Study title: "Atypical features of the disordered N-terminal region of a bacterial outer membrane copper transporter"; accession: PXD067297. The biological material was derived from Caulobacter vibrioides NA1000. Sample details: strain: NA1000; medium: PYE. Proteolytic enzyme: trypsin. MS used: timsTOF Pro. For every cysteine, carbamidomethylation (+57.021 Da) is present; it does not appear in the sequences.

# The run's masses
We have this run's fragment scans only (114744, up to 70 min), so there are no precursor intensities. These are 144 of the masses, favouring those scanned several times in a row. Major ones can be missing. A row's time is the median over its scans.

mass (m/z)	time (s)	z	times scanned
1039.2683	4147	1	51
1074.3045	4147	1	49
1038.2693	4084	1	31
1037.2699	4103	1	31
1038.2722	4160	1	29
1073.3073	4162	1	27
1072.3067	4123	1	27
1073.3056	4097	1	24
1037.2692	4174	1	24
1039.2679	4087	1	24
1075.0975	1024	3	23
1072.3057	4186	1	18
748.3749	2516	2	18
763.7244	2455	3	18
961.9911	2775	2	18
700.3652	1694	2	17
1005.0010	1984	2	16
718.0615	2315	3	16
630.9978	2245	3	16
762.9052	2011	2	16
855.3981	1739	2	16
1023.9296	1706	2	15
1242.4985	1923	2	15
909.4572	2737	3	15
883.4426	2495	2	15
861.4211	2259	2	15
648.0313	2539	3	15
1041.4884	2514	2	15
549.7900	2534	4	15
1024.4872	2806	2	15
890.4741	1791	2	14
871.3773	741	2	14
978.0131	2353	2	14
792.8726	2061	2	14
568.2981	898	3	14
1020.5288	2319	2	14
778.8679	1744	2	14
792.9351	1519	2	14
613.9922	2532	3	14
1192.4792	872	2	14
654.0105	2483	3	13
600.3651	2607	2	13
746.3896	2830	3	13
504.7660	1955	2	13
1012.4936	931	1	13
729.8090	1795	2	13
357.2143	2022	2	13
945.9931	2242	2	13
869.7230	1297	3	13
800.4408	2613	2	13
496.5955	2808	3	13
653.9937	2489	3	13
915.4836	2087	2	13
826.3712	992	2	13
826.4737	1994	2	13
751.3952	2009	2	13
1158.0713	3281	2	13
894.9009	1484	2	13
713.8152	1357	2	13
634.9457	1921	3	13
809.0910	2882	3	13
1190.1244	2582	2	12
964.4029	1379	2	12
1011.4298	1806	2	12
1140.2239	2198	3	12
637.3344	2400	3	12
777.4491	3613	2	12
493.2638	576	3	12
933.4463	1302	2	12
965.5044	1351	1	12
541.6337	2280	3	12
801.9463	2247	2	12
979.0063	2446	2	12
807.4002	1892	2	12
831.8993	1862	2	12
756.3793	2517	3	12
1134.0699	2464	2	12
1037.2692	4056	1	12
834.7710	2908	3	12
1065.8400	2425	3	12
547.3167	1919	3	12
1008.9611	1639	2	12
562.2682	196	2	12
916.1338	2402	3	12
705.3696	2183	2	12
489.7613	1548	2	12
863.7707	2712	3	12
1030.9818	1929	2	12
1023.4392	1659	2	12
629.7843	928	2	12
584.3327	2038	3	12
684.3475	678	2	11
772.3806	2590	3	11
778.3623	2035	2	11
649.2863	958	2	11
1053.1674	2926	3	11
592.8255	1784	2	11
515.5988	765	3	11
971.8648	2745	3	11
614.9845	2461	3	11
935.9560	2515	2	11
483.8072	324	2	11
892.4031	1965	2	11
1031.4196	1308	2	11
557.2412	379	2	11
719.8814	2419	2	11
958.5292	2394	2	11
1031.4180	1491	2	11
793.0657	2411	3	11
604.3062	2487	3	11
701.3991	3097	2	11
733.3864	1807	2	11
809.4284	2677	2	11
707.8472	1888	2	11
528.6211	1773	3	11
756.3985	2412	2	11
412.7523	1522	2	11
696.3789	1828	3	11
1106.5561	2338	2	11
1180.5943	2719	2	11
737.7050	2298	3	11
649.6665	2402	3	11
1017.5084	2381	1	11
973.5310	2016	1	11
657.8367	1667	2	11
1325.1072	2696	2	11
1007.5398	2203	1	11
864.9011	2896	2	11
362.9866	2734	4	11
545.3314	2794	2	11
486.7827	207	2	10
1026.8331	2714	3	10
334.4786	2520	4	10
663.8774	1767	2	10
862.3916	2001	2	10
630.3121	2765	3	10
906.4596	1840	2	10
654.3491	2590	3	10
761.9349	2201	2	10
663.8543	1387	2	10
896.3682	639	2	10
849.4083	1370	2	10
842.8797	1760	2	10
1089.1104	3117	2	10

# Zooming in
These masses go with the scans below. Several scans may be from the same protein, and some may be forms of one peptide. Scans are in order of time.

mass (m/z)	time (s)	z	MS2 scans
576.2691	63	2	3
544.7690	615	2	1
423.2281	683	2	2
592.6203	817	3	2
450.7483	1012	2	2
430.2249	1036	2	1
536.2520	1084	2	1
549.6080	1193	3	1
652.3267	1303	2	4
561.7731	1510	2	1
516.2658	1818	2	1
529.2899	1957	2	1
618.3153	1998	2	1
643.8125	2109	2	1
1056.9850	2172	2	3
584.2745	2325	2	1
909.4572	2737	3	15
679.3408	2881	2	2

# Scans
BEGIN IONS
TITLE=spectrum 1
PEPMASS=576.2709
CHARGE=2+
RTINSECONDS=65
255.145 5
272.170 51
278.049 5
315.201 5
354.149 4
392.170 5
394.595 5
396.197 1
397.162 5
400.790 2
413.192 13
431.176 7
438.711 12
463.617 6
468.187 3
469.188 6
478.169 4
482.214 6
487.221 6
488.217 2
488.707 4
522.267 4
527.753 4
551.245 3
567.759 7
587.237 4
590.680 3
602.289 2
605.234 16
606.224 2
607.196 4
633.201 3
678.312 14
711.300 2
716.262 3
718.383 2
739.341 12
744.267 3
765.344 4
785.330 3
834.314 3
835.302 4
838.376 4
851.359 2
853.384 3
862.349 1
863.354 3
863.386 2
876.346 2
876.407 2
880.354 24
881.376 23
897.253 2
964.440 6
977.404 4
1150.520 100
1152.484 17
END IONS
Suggested sequence: FQHHQSDPR
Estimated confidence: 0.99
Labelled peaks: 255.145 is y2-NH3, 272.170 is y2, 413.192 is b3, 438.711 is y7++, 468.187 is int HQSD, 567.759 is precursor-NH3++, 602.289 is y5, 678.312 is b5, 739.341 is y6, 765.344 is b6, 862.349 is b7-H2O, 863.354 is b7-NH3, 876.407 is y7, 880.354 is b7, 977.404 is b8

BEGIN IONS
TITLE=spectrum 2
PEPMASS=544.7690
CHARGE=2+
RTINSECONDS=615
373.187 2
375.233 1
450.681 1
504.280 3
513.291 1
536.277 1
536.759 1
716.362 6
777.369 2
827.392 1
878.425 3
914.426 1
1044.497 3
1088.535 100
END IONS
Suggested sequence: TRDPDEISR
Estimated confidence: 0.90
Labelled peaks: 373.187 is b3, 375.233 is y3, 504.280 is y4, 716.362 is y6, 827.392 is b7, 914.426 is b8, 1088.535 is precursor

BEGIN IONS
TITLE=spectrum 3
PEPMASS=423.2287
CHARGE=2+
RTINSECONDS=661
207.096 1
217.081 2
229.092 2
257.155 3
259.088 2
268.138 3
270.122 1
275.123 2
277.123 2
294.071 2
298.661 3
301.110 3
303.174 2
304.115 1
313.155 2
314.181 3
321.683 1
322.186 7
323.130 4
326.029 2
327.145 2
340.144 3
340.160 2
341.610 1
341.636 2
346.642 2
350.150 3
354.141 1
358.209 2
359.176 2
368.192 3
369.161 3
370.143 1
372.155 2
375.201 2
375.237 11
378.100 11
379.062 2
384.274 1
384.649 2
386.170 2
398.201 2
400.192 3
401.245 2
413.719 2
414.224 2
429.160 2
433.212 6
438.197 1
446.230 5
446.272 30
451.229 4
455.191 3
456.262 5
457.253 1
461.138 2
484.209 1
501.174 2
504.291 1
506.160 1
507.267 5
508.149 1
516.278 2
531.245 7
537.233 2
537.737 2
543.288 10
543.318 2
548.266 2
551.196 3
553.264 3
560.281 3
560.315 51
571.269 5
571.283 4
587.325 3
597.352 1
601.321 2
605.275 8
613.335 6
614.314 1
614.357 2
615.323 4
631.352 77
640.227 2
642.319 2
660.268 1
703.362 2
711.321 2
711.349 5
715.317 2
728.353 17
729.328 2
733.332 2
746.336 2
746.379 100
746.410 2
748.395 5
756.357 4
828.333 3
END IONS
Suggested sequence: VDANATVR
Estimated confidence: 0.99
Labelled peaks: 358.209 is y3-NH3, 375.237 is y3, 414.224 is precursor-H2O++, 446.272 is y4, 543.288 is y5-NH3, 560.315 is y5, 613.335 is y6-H2O, 631.352 is y6, 746.379 is y7

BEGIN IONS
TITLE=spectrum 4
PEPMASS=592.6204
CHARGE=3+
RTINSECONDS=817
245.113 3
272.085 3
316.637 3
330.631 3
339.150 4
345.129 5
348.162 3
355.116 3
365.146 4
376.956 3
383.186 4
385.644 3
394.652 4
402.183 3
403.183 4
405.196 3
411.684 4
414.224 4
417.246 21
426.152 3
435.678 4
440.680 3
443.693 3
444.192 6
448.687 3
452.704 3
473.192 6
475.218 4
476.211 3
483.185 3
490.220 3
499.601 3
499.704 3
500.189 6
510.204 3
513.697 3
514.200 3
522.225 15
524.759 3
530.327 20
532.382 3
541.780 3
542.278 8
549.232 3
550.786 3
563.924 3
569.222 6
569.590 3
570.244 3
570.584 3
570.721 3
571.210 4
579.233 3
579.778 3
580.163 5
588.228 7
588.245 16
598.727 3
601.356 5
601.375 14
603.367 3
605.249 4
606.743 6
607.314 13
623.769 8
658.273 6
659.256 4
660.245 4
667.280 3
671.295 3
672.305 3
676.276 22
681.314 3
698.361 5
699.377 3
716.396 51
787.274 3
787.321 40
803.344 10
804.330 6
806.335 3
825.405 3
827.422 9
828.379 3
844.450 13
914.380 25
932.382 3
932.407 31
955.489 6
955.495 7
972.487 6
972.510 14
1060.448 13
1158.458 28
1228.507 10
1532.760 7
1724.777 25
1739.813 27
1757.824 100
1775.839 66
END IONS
Suggested sequence: QDHHSAQQQDAIIER
Estimated confidence: 0.99
Labelled peaks: 414.224 is y7-NH3++, 417.246 is y3, 522.225 is b9-NH3++, 530.327 is y4, 541.780 is y9-H2O++, 542.278 is y9-NH3++, 550.786 is y9++, 579.233 is b10-H2O++, 588.228 is b5-NH3, 588.245 is b10++, 601.375 is y5, 605.249 is b5, 623.769 is b11++, 658.273 is b6-H2O, 659.256 is b6-NH3, 671.295 is b12-H2O++, 676.276 is b6, 698.361 is y12++, 699.377 is y6-NH3, 716.396 is y6, 787.321 is b7-NH3, 804.330 is b7, 827.422 is y7-NH3, 844.450 is y7, 914.380 is b8-H2O, 932.407 is b8, 955.489 is y8-NH3, 972.510 is y8, 1060.448 is b9, 1158.458 is b10-NH3, 1228.507 is b11-H2O, 1532.760 is y13, 1775.839 is precursor

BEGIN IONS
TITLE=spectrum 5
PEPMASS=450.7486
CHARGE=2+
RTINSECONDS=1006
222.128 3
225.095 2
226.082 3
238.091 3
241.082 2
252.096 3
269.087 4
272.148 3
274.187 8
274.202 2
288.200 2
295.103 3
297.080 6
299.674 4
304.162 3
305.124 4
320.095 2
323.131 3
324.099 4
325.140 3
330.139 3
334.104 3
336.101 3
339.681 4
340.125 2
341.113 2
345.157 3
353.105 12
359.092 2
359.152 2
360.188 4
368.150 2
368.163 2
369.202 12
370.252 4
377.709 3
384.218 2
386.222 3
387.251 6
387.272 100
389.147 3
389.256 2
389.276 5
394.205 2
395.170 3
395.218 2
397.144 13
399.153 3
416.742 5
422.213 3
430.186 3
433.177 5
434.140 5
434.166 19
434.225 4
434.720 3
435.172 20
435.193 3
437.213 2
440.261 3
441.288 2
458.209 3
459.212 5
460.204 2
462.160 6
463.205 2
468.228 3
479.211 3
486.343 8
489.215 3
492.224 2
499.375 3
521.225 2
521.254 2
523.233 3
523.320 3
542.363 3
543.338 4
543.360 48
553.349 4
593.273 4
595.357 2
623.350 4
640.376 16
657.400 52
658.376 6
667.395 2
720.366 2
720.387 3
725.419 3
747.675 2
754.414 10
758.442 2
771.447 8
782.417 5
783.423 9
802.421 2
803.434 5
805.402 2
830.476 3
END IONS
Suggested sequence: ENNGVLVR
Estimated confidence: 0.99
Labelled peaks: 226.082 is b2-H2O, 274.187 is y2, 330.139 is a3, 340.125 is b3-H2O, 341.113 is b3-NH3, 377.709 is y7-NH3++, 386.222 is y7++, 387.272 is y3, 397.144 is b4-H2O, 486.343 is y4, 543.360 is y5, 640.376 is y6-NH3, 657.400 is y6, 754.414 is y7-NH3, 771.447 is y7

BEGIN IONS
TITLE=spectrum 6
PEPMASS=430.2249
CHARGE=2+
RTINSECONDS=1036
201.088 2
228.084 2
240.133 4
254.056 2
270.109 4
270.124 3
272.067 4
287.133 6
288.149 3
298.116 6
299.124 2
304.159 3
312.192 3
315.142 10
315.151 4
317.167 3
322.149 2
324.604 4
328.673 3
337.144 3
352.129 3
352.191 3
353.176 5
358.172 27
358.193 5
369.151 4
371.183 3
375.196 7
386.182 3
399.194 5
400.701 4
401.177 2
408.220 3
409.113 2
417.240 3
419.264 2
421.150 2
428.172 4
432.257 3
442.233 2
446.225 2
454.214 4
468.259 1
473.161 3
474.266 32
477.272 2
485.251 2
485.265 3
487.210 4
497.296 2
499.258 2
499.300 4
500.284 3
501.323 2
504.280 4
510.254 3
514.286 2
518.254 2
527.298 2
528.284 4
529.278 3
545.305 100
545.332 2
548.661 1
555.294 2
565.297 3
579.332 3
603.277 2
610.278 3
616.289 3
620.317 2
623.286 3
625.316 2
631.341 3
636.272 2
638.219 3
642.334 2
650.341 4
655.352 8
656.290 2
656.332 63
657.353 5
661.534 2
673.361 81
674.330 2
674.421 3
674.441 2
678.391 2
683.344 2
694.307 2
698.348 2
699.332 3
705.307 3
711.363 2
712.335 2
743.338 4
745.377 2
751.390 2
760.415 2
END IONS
Suggested sequence: WQAVAER
Estimated confidence: 0.99
Labelled peaks: 201.088 is int AE, 287.133 is y2-NH3, 298.116 is b2-NH3, 304.159 is y2, 315.142 is b2, 328.673 is y6-NH3++, 358.172 is y3-NH3, 358.193 is a3, 369.151 is b3-NH3, 375.196 is y3, 386.182 is b3, 474.266 is y4, 485.251 is b4, 527.298 is y5-H2O, 528.284 is y5-NH3, 545.305 is y5, 655.352 is y6-H2O, 656.332 is y6-NH3, 673.361 is y6

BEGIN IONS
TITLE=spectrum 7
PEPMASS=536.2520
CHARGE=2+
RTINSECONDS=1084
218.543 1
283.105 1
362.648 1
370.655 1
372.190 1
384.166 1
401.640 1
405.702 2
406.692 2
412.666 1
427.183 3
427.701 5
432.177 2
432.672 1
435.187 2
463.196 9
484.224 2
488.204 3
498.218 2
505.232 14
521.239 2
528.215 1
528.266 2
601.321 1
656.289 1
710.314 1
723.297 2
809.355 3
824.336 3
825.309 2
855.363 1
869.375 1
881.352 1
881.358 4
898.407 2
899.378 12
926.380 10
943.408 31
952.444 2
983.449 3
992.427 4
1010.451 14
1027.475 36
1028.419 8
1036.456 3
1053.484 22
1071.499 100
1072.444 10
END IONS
Suggested sequence: no reliable match

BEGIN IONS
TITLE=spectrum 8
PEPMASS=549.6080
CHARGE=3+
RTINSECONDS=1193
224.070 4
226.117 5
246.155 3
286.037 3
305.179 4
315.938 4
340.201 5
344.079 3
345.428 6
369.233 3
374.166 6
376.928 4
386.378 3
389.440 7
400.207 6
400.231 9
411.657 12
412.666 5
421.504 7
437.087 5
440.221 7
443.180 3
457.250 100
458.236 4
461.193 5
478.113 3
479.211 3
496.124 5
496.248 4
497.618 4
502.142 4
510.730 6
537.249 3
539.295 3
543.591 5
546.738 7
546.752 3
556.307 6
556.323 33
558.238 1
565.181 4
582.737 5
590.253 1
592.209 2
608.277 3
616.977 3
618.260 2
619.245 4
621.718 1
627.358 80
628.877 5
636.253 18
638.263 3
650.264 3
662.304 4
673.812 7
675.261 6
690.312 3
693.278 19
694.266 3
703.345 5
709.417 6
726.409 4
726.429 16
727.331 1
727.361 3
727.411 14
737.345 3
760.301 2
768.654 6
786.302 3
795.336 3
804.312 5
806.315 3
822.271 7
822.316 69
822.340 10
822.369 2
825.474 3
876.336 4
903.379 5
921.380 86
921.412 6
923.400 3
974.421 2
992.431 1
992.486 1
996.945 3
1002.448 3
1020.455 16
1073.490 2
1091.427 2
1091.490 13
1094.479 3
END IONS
Suggested sequence: unassigned

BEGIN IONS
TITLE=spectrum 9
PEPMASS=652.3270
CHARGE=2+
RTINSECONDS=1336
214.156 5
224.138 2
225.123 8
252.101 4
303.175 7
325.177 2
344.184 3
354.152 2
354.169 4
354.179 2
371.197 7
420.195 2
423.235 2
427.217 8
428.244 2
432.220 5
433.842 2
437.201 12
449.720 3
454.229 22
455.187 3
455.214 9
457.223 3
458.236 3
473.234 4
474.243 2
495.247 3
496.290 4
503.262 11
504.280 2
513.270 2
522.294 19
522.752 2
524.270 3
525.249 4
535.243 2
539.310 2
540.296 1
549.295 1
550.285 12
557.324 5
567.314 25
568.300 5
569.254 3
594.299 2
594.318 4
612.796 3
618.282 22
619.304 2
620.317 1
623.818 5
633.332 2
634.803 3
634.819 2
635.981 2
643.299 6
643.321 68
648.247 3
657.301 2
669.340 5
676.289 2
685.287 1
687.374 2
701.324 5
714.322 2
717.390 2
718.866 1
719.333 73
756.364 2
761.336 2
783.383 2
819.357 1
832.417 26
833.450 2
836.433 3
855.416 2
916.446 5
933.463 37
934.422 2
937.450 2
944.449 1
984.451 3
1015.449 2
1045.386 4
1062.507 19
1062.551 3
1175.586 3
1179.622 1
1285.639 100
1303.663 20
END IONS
Suggested sequence: QLETITDAEQR
Estimated confidence: 0.99
Labelled peaks: 214.156 is a2, 224.138 is b2-H2O, 225.123 is b2-NH3, 303.175 is y2, 344.184 is int LET, 354.169 is b3-NH3, 371.197 is b3, 432.220 is y3, 454.229 is b4-H2O, 455.214 is b4-NH3, 458.236 is y8-H2O++, 503.262 is y4, 522.752 is y9-H2O++, 567.314 is b5-H2O, 568.300 is b5-NH3, 618.282 is y5, 643.321 is precursor-H2O++, 669.340 is b6-NH3, 701.324 is y6-H2O, 719.333 is y6, 783.383 is b7-H2O, 832.417 is y7, 855.416 is b8-NH3, 916.446 is y8-NH3, 933.463 is y8, 984.451 is b9-NH3, 1062.507 is y9, 1175.586 is y10

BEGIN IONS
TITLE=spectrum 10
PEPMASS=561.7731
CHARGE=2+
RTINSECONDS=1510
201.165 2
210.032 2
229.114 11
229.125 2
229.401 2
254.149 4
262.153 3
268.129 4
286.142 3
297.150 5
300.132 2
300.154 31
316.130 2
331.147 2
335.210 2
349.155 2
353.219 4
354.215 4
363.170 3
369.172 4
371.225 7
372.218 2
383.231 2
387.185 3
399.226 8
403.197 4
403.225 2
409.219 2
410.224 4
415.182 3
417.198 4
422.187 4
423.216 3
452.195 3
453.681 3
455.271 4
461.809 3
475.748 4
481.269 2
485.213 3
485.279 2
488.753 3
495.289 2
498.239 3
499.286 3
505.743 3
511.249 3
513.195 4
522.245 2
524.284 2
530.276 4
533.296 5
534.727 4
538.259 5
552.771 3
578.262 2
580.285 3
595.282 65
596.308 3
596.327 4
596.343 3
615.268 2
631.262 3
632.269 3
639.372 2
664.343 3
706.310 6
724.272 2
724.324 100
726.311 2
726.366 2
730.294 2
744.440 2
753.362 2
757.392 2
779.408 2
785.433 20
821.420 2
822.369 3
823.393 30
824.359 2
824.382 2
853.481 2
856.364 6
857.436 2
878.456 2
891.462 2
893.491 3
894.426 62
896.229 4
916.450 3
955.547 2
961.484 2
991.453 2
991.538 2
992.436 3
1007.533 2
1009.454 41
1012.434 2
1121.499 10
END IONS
Suggested sequence: IDAVEGEFSR
Estimated confidence: 0.99
Labelled peaks: 229.114 is b2, 262.153 is y2, 286.142 is int DAV, 300.154 is b3, 371.225 is a4, 399.226 is b4, 403.197 is y7-H2O++, 409.219 is y3, 415.182 is int DAVE, 538.259 is y4, 552.771 is precursor-H2O++, 578.262 is y5-NH3, 595.282 is y5, 706.310 is y6-H2O, 724.324 is y6, 823.393 is y7, 894.426 is y8, 991.453 is y9-H2O, 992.436 is y9-NH3, 1009.454 is y9

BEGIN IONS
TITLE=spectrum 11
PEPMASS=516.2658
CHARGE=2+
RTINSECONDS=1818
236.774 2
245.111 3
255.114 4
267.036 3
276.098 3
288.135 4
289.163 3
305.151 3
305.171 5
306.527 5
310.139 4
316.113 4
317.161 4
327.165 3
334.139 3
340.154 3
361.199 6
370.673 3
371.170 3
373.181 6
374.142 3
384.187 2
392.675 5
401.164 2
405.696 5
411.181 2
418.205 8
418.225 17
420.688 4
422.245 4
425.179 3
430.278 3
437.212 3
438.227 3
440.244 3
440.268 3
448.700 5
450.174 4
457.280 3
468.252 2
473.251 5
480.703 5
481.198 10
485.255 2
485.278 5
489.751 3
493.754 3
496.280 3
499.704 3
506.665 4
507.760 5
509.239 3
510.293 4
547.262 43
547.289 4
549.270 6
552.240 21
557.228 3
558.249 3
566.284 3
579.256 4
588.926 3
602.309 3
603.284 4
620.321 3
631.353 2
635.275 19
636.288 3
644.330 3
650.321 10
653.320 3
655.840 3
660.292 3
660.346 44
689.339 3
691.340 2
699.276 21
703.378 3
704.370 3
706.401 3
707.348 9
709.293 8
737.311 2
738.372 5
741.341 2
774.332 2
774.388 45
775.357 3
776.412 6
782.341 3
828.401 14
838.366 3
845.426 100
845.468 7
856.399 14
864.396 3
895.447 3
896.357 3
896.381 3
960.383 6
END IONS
Suggested sequence: SVANLEGWR
Estimated confidence: 0.99
Labelled peaks: 361.199 is y2, 547.262 is y4, 653.320 is b7-H2O, 660.346 is y5, 774.388 is y6, 828.401 is y7-NH3, 845.426 is y7

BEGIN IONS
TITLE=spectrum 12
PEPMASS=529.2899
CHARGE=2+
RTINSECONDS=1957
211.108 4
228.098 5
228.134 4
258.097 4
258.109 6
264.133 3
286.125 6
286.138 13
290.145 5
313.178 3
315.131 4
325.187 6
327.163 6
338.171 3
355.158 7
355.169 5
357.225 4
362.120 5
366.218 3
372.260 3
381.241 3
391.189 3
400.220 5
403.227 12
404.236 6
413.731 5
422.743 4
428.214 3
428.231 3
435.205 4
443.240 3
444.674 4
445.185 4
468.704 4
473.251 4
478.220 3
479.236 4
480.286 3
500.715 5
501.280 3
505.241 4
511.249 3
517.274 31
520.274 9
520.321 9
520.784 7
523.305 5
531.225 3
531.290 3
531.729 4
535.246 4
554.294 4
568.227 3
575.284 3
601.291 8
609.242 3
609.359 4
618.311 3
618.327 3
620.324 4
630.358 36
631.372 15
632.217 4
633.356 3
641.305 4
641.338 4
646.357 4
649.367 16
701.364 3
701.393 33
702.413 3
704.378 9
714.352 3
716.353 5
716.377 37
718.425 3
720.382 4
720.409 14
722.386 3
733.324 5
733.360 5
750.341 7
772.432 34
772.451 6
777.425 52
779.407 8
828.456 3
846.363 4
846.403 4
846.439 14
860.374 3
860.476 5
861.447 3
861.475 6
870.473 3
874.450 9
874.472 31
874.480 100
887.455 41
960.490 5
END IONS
Suggested sequence: GLDAALNIDR
Estimated confidence: 0.90
Labelled peaks: 258.109 is int DAA, 286.138 is b3, 290.145 is y2, 400.220 is a5, 403.227 is y3, 428.214 is b5, 517.274 is y4, 520.274 is precursor-H2O++, 630.358 is y5, 701.393 is y6, 772.432 is y7, 887.455 is y8
Apparently also in the isolation window: LAPGAEVFVR/2 at m/z 529.80, with 520.321 is y4, 649.367 is y5, 777.425 is y7, 874.480 is y8

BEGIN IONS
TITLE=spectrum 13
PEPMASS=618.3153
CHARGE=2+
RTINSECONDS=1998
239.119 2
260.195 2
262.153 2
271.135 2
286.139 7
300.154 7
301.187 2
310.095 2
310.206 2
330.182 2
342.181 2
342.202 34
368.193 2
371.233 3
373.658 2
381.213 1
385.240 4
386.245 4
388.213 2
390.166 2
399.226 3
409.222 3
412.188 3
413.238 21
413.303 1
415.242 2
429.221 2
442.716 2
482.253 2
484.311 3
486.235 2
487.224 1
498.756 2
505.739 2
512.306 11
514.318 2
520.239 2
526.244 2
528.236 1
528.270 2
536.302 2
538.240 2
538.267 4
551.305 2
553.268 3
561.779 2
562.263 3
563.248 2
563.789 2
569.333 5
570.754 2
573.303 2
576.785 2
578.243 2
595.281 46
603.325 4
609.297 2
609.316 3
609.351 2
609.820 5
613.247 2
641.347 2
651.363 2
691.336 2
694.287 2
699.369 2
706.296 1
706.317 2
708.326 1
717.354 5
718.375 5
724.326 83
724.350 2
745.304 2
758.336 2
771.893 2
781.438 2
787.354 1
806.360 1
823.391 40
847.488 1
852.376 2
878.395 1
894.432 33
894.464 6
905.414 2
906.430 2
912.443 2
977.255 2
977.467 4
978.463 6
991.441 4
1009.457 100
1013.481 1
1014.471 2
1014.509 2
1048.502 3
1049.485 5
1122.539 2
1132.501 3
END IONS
Against scan 10, this peptide measures about 113.08 Da heavier. Shared peaks include that scan's y2, y3, y4, y5, y6, y7, y8 and y9. Shifted by that mass: scan 10's b2 to 342.202 (b3 here), b3 to 413.238 (b4 here), b4 to 512.306 (b5 here).
Suggested sequence: LIDAVEGEFSR
Estimated confidence: 0.99
Labelled peaks: 262.153 is y2, 286.139 is int DAV, 300.154 is int IDA, 342.202 is b3, 399.226 is int IDAV, 409.222 is y3, 413.238 is b4, 484.311 is a5, 512.306 is b5, 538.267 is y4, 553.268 is y10-NH3++, 561.779 is y10++, 595.281 is y5, 609.316 is precursor-H2O++, 609.820 is precursor-H2O++ iso1, 641.347 is b6, 706.317 is y6-H2O, 724.326 is y6, 806.360 is y7-NH3, 823.391 is y7, 894.432 is y8, 991.441 is y9-H2O, 1009.457 is y9, 1122.539 is y10

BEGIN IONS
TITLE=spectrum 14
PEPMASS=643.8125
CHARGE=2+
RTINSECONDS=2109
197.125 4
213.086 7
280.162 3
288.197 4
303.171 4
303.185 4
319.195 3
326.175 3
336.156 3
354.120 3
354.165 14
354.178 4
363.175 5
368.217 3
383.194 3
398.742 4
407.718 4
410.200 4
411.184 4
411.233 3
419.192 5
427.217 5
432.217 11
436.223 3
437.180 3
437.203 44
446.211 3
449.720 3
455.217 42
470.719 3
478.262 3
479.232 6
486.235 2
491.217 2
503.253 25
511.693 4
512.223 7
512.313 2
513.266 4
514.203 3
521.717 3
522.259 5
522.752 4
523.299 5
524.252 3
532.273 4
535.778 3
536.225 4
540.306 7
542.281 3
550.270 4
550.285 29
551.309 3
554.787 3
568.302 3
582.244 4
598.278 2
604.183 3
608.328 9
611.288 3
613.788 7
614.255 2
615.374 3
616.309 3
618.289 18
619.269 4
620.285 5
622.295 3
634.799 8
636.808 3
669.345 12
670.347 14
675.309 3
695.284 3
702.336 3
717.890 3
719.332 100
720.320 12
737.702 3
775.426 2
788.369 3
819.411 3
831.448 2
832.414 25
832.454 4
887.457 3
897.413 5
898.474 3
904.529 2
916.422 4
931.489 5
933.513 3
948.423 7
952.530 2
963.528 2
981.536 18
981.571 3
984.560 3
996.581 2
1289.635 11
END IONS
Against scan 9, the neutral mass is about 17.03 Da lighter. Recurring here: scan 9's y3, y4, y5, y6 and y7. Moved by the same mass: scan 9's b3 to 354.165.
Suggested sequence: [-17.0265]-QLETITDAEQR
Estimated confidence: 0.99
Labelled peaks: 197.125 is a2, 326.175 is a3, 336.156 is b3-H2O, 354.165 is b3, 427.217 is a4, 432.217 is y3, 437.203 is b4-H2O, 455.217 is b4, 486.235 is y4-NH3, 503.253 is y4, 522.752 is y9-H2O++, 540.306 is a5, 550.285 is b5-H2O, 568.302 is b5, 618.289 is y5, 634.799 is precursor-H2O++, 669.345 is b6, 719.332 is y6, 832.414 is y7, 916.422 is y8-NH3

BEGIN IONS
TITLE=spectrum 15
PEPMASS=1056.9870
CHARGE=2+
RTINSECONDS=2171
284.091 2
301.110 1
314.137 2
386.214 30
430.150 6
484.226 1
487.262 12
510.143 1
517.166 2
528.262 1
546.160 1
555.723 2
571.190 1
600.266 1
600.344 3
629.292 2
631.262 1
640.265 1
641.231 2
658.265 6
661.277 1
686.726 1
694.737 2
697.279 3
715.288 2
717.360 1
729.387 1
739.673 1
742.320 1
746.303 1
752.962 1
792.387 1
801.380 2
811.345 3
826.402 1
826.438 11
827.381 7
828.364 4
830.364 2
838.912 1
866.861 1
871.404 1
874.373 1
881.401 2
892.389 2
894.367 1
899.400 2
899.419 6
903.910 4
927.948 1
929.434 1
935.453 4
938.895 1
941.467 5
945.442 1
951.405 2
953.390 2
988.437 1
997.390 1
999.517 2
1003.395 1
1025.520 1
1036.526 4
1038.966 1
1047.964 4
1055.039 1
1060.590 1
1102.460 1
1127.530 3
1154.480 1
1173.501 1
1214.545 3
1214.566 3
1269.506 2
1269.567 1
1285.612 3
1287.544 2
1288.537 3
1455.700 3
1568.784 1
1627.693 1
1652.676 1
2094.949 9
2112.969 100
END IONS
Suggested sequence: DEGQDLGLASDADPELTPGGR
Estimated confidence: 0.99
Labelled peaks: 284.091 is b3-H2O, 386.214 is y4, 430.150 is b4, 487.262 is y5, 600.344 is y6, 640.265 is b6-H2O, 641.231 is b6-NH3, 658.265 is b6, 697.279 is b7-H2O, 715.288 is b7, 729.387 is y7, 811.345 is b8-NH3, 826.438 is y8, 828.364 is b8, 881.401 is b9-H2O, 899.419 is b9, 941.467 is y9, 1127.530 is y11, 1154.480 is b12-H2O, 1214.566 is y12, 1269.506 is b13-H2O, 1285.612 is y13, 1287.544 is b13, 1288.537 is b13 iso1, 1455.700 is y15, 1568.784 is y16, 2112.969 is precursor

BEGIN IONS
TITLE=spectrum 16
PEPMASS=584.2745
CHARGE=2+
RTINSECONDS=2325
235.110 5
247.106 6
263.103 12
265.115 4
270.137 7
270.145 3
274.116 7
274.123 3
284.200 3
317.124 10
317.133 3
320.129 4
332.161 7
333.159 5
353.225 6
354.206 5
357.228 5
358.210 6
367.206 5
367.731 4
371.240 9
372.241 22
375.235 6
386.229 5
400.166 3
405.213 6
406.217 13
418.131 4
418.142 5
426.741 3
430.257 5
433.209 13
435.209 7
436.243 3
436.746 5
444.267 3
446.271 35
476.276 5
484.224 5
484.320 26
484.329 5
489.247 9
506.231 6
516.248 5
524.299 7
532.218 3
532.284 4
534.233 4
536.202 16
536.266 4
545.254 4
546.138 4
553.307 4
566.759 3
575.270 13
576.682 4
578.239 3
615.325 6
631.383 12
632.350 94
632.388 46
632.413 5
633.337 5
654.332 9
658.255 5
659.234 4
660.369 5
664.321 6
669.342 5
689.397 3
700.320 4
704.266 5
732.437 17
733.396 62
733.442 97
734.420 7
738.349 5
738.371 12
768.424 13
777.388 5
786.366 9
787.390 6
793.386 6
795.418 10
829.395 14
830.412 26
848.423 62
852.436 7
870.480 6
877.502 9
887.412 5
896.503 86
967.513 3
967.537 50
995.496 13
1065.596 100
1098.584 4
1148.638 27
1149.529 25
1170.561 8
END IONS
Suggested sequence: GDFDTWASLR
Estimated confidence: 0.99
Labelled peaks: 320.129 is b3, 357.228 is y3-H2O, 358.210 is y3-NH3, 367.206 is y6++, 375.235 is y3, 446.271 is y4, 489.247 is y8-H2O++, 536.202 is b5, 575.270 is precursor-H2O++, 615.325 is y5-NH3, 632.350 is y5, 704.266 is b6-H2O, 733.396 is y6, 830.412 is y7-H2O, 848.423 is y7, 995.496 is y8
Apparently also in the isolation window: TPAYTFIPVR/2 at m/z 582.82, with 270.145 is b3, 371.240 is y3, 433.209 is b4, 484.320 is y4, 732.437 is y6

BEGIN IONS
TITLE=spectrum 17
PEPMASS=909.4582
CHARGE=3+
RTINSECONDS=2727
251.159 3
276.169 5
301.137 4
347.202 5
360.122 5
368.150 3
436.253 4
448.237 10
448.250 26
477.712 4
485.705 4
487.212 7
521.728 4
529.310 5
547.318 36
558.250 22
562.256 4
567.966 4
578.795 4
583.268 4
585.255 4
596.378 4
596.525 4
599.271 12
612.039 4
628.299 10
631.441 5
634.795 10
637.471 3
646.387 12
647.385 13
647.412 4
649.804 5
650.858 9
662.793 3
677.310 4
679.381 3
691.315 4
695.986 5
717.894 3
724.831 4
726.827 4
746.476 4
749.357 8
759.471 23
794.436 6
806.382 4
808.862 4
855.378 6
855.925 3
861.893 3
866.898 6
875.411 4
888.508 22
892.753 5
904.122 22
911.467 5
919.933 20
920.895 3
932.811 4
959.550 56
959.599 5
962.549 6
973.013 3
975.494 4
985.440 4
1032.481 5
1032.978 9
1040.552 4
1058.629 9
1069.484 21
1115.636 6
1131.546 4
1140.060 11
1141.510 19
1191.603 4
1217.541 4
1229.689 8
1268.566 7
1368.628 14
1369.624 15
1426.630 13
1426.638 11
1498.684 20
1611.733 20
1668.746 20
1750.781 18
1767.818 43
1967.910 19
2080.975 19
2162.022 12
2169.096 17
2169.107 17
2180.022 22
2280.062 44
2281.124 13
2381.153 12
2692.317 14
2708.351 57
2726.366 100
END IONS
Suggested sequence: unassigned

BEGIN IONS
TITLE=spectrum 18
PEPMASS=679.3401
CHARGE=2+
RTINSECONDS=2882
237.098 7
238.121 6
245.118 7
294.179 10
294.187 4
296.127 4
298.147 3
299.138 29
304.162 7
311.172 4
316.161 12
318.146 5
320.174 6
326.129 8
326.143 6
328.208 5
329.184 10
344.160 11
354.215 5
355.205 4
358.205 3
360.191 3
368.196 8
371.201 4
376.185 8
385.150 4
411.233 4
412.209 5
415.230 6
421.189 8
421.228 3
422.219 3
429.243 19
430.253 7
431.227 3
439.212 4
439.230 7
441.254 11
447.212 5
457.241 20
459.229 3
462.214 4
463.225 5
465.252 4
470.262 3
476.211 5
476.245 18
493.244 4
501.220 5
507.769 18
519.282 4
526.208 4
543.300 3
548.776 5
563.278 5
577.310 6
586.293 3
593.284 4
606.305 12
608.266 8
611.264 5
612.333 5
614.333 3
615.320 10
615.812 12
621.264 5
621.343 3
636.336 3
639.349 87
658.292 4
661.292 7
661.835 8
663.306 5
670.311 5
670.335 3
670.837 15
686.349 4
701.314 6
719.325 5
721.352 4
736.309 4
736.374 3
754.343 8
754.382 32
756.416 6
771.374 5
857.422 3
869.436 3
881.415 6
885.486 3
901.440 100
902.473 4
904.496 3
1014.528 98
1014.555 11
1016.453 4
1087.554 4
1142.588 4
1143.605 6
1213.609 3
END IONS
Suggested sequence: GASGALFDPTFFK
Estimated confidence: 0.99
Labelled peaks: 294.179 is y2, 316.161 is a5, 326.143 is b5-H2O, 329.184 is int SGAL, 344.160 is b5, 376.185 is int LFD, 429.243 is a6, 439.230 is b6-H2O, 441.254 is y3, 457.241 is b6, 493.244 is int PTFF, 507.769 is y8++, 563.278 is y10-NH3++, 586.293 is b7-H2O, 606.305 is y11-H2O++, 615.320 is y11++, 621.343 is y5-H2O, 639.349 is y5, 670.335 is precursor-H2O++, 670.837 is precursor-NH3++, 701.314 is b8-H2O, 719.325 is b8, 736.374 is y6-H2O, 754.382 is y6, 901.440 is y7, 1014.528 is y8, 1142.588 is y10

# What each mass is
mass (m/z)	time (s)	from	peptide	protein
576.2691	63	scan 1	FQHHQSDPR	HATPase superfamily protein (A0A0H3C7A1)
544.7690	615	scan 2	TRDPDEISR	HATPase superfamily protein (A0A0H3C7A1)
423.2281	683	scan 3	VDANATVR	HATPase superfamily protein (A0A0H3C7A1)
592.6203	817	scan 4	QDHHSAQQQDAIIER	HATPase superfamily protein (A0A0H3C7A1)
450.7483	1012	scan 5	ENNGVLVR	HATPase superfamily protein (A0A0H3C7A1)
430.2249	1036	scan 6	WQAVAER	HATPase superfamily protein (A0A0H3C7A1)
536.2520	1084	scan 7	no label	-
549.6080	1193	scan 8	no label	-
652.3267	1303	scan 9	QLETITDAEQR	HEAT repeat domain-containing protein (A0A0H3CB19)
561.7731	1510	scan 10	IDAVEGEFSR	HATPase superfamily protein (A0A0H3C7A1)
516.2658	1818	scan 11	SVANLEGWR	HEAT repeat domain-containing protein (A0A0H3CB19)
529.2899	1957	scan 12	GLDAALNIDR	HATPase superfamily protein (A0A0H3C7A1)
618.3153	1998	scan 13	LIDAVEGEFSR	HATPase superfamily protein (A0A0H3C7A1)
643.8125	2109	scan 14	[-17.0265]-QLETITDAEQR	HEAT repeat domain-containing protein (A0A0H3CB19)
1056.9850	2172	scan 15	DEGQDLGLASDADPELTPGGR	HATPase superfamily protein (A0A0H3C7A1)
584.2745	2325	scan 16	GDFDTWASLR	HATPase superfamily protein (A0A0H3C7A1)
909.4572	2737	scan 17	no label	-
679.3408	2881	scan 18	GASGALFDPTFFK	HATPase superfamily protein (A0A0H3C7A1)

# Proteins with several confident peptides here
- Scans 1, 2, 3, 4, 5, 6, 10, 12, 13, 15, 16 and 18: 12 peptides of HATPase superfamily protein (CCNA_01083, A0A0H3C7A1). These scans cover residues 114-134, 231-237, 244-253, 297-307, 366-373, 411-419, 463-470, 473-485, 506-515, 555-569 and 590-598 of its 663 residues.
- Scans 9, 11 and 14: 2 peptides of HEAT repeat domain-containing protein (CCNA_02636, A0A0H3CB19). These scans cover residues 9-19 and 112-120 of its 132 residues.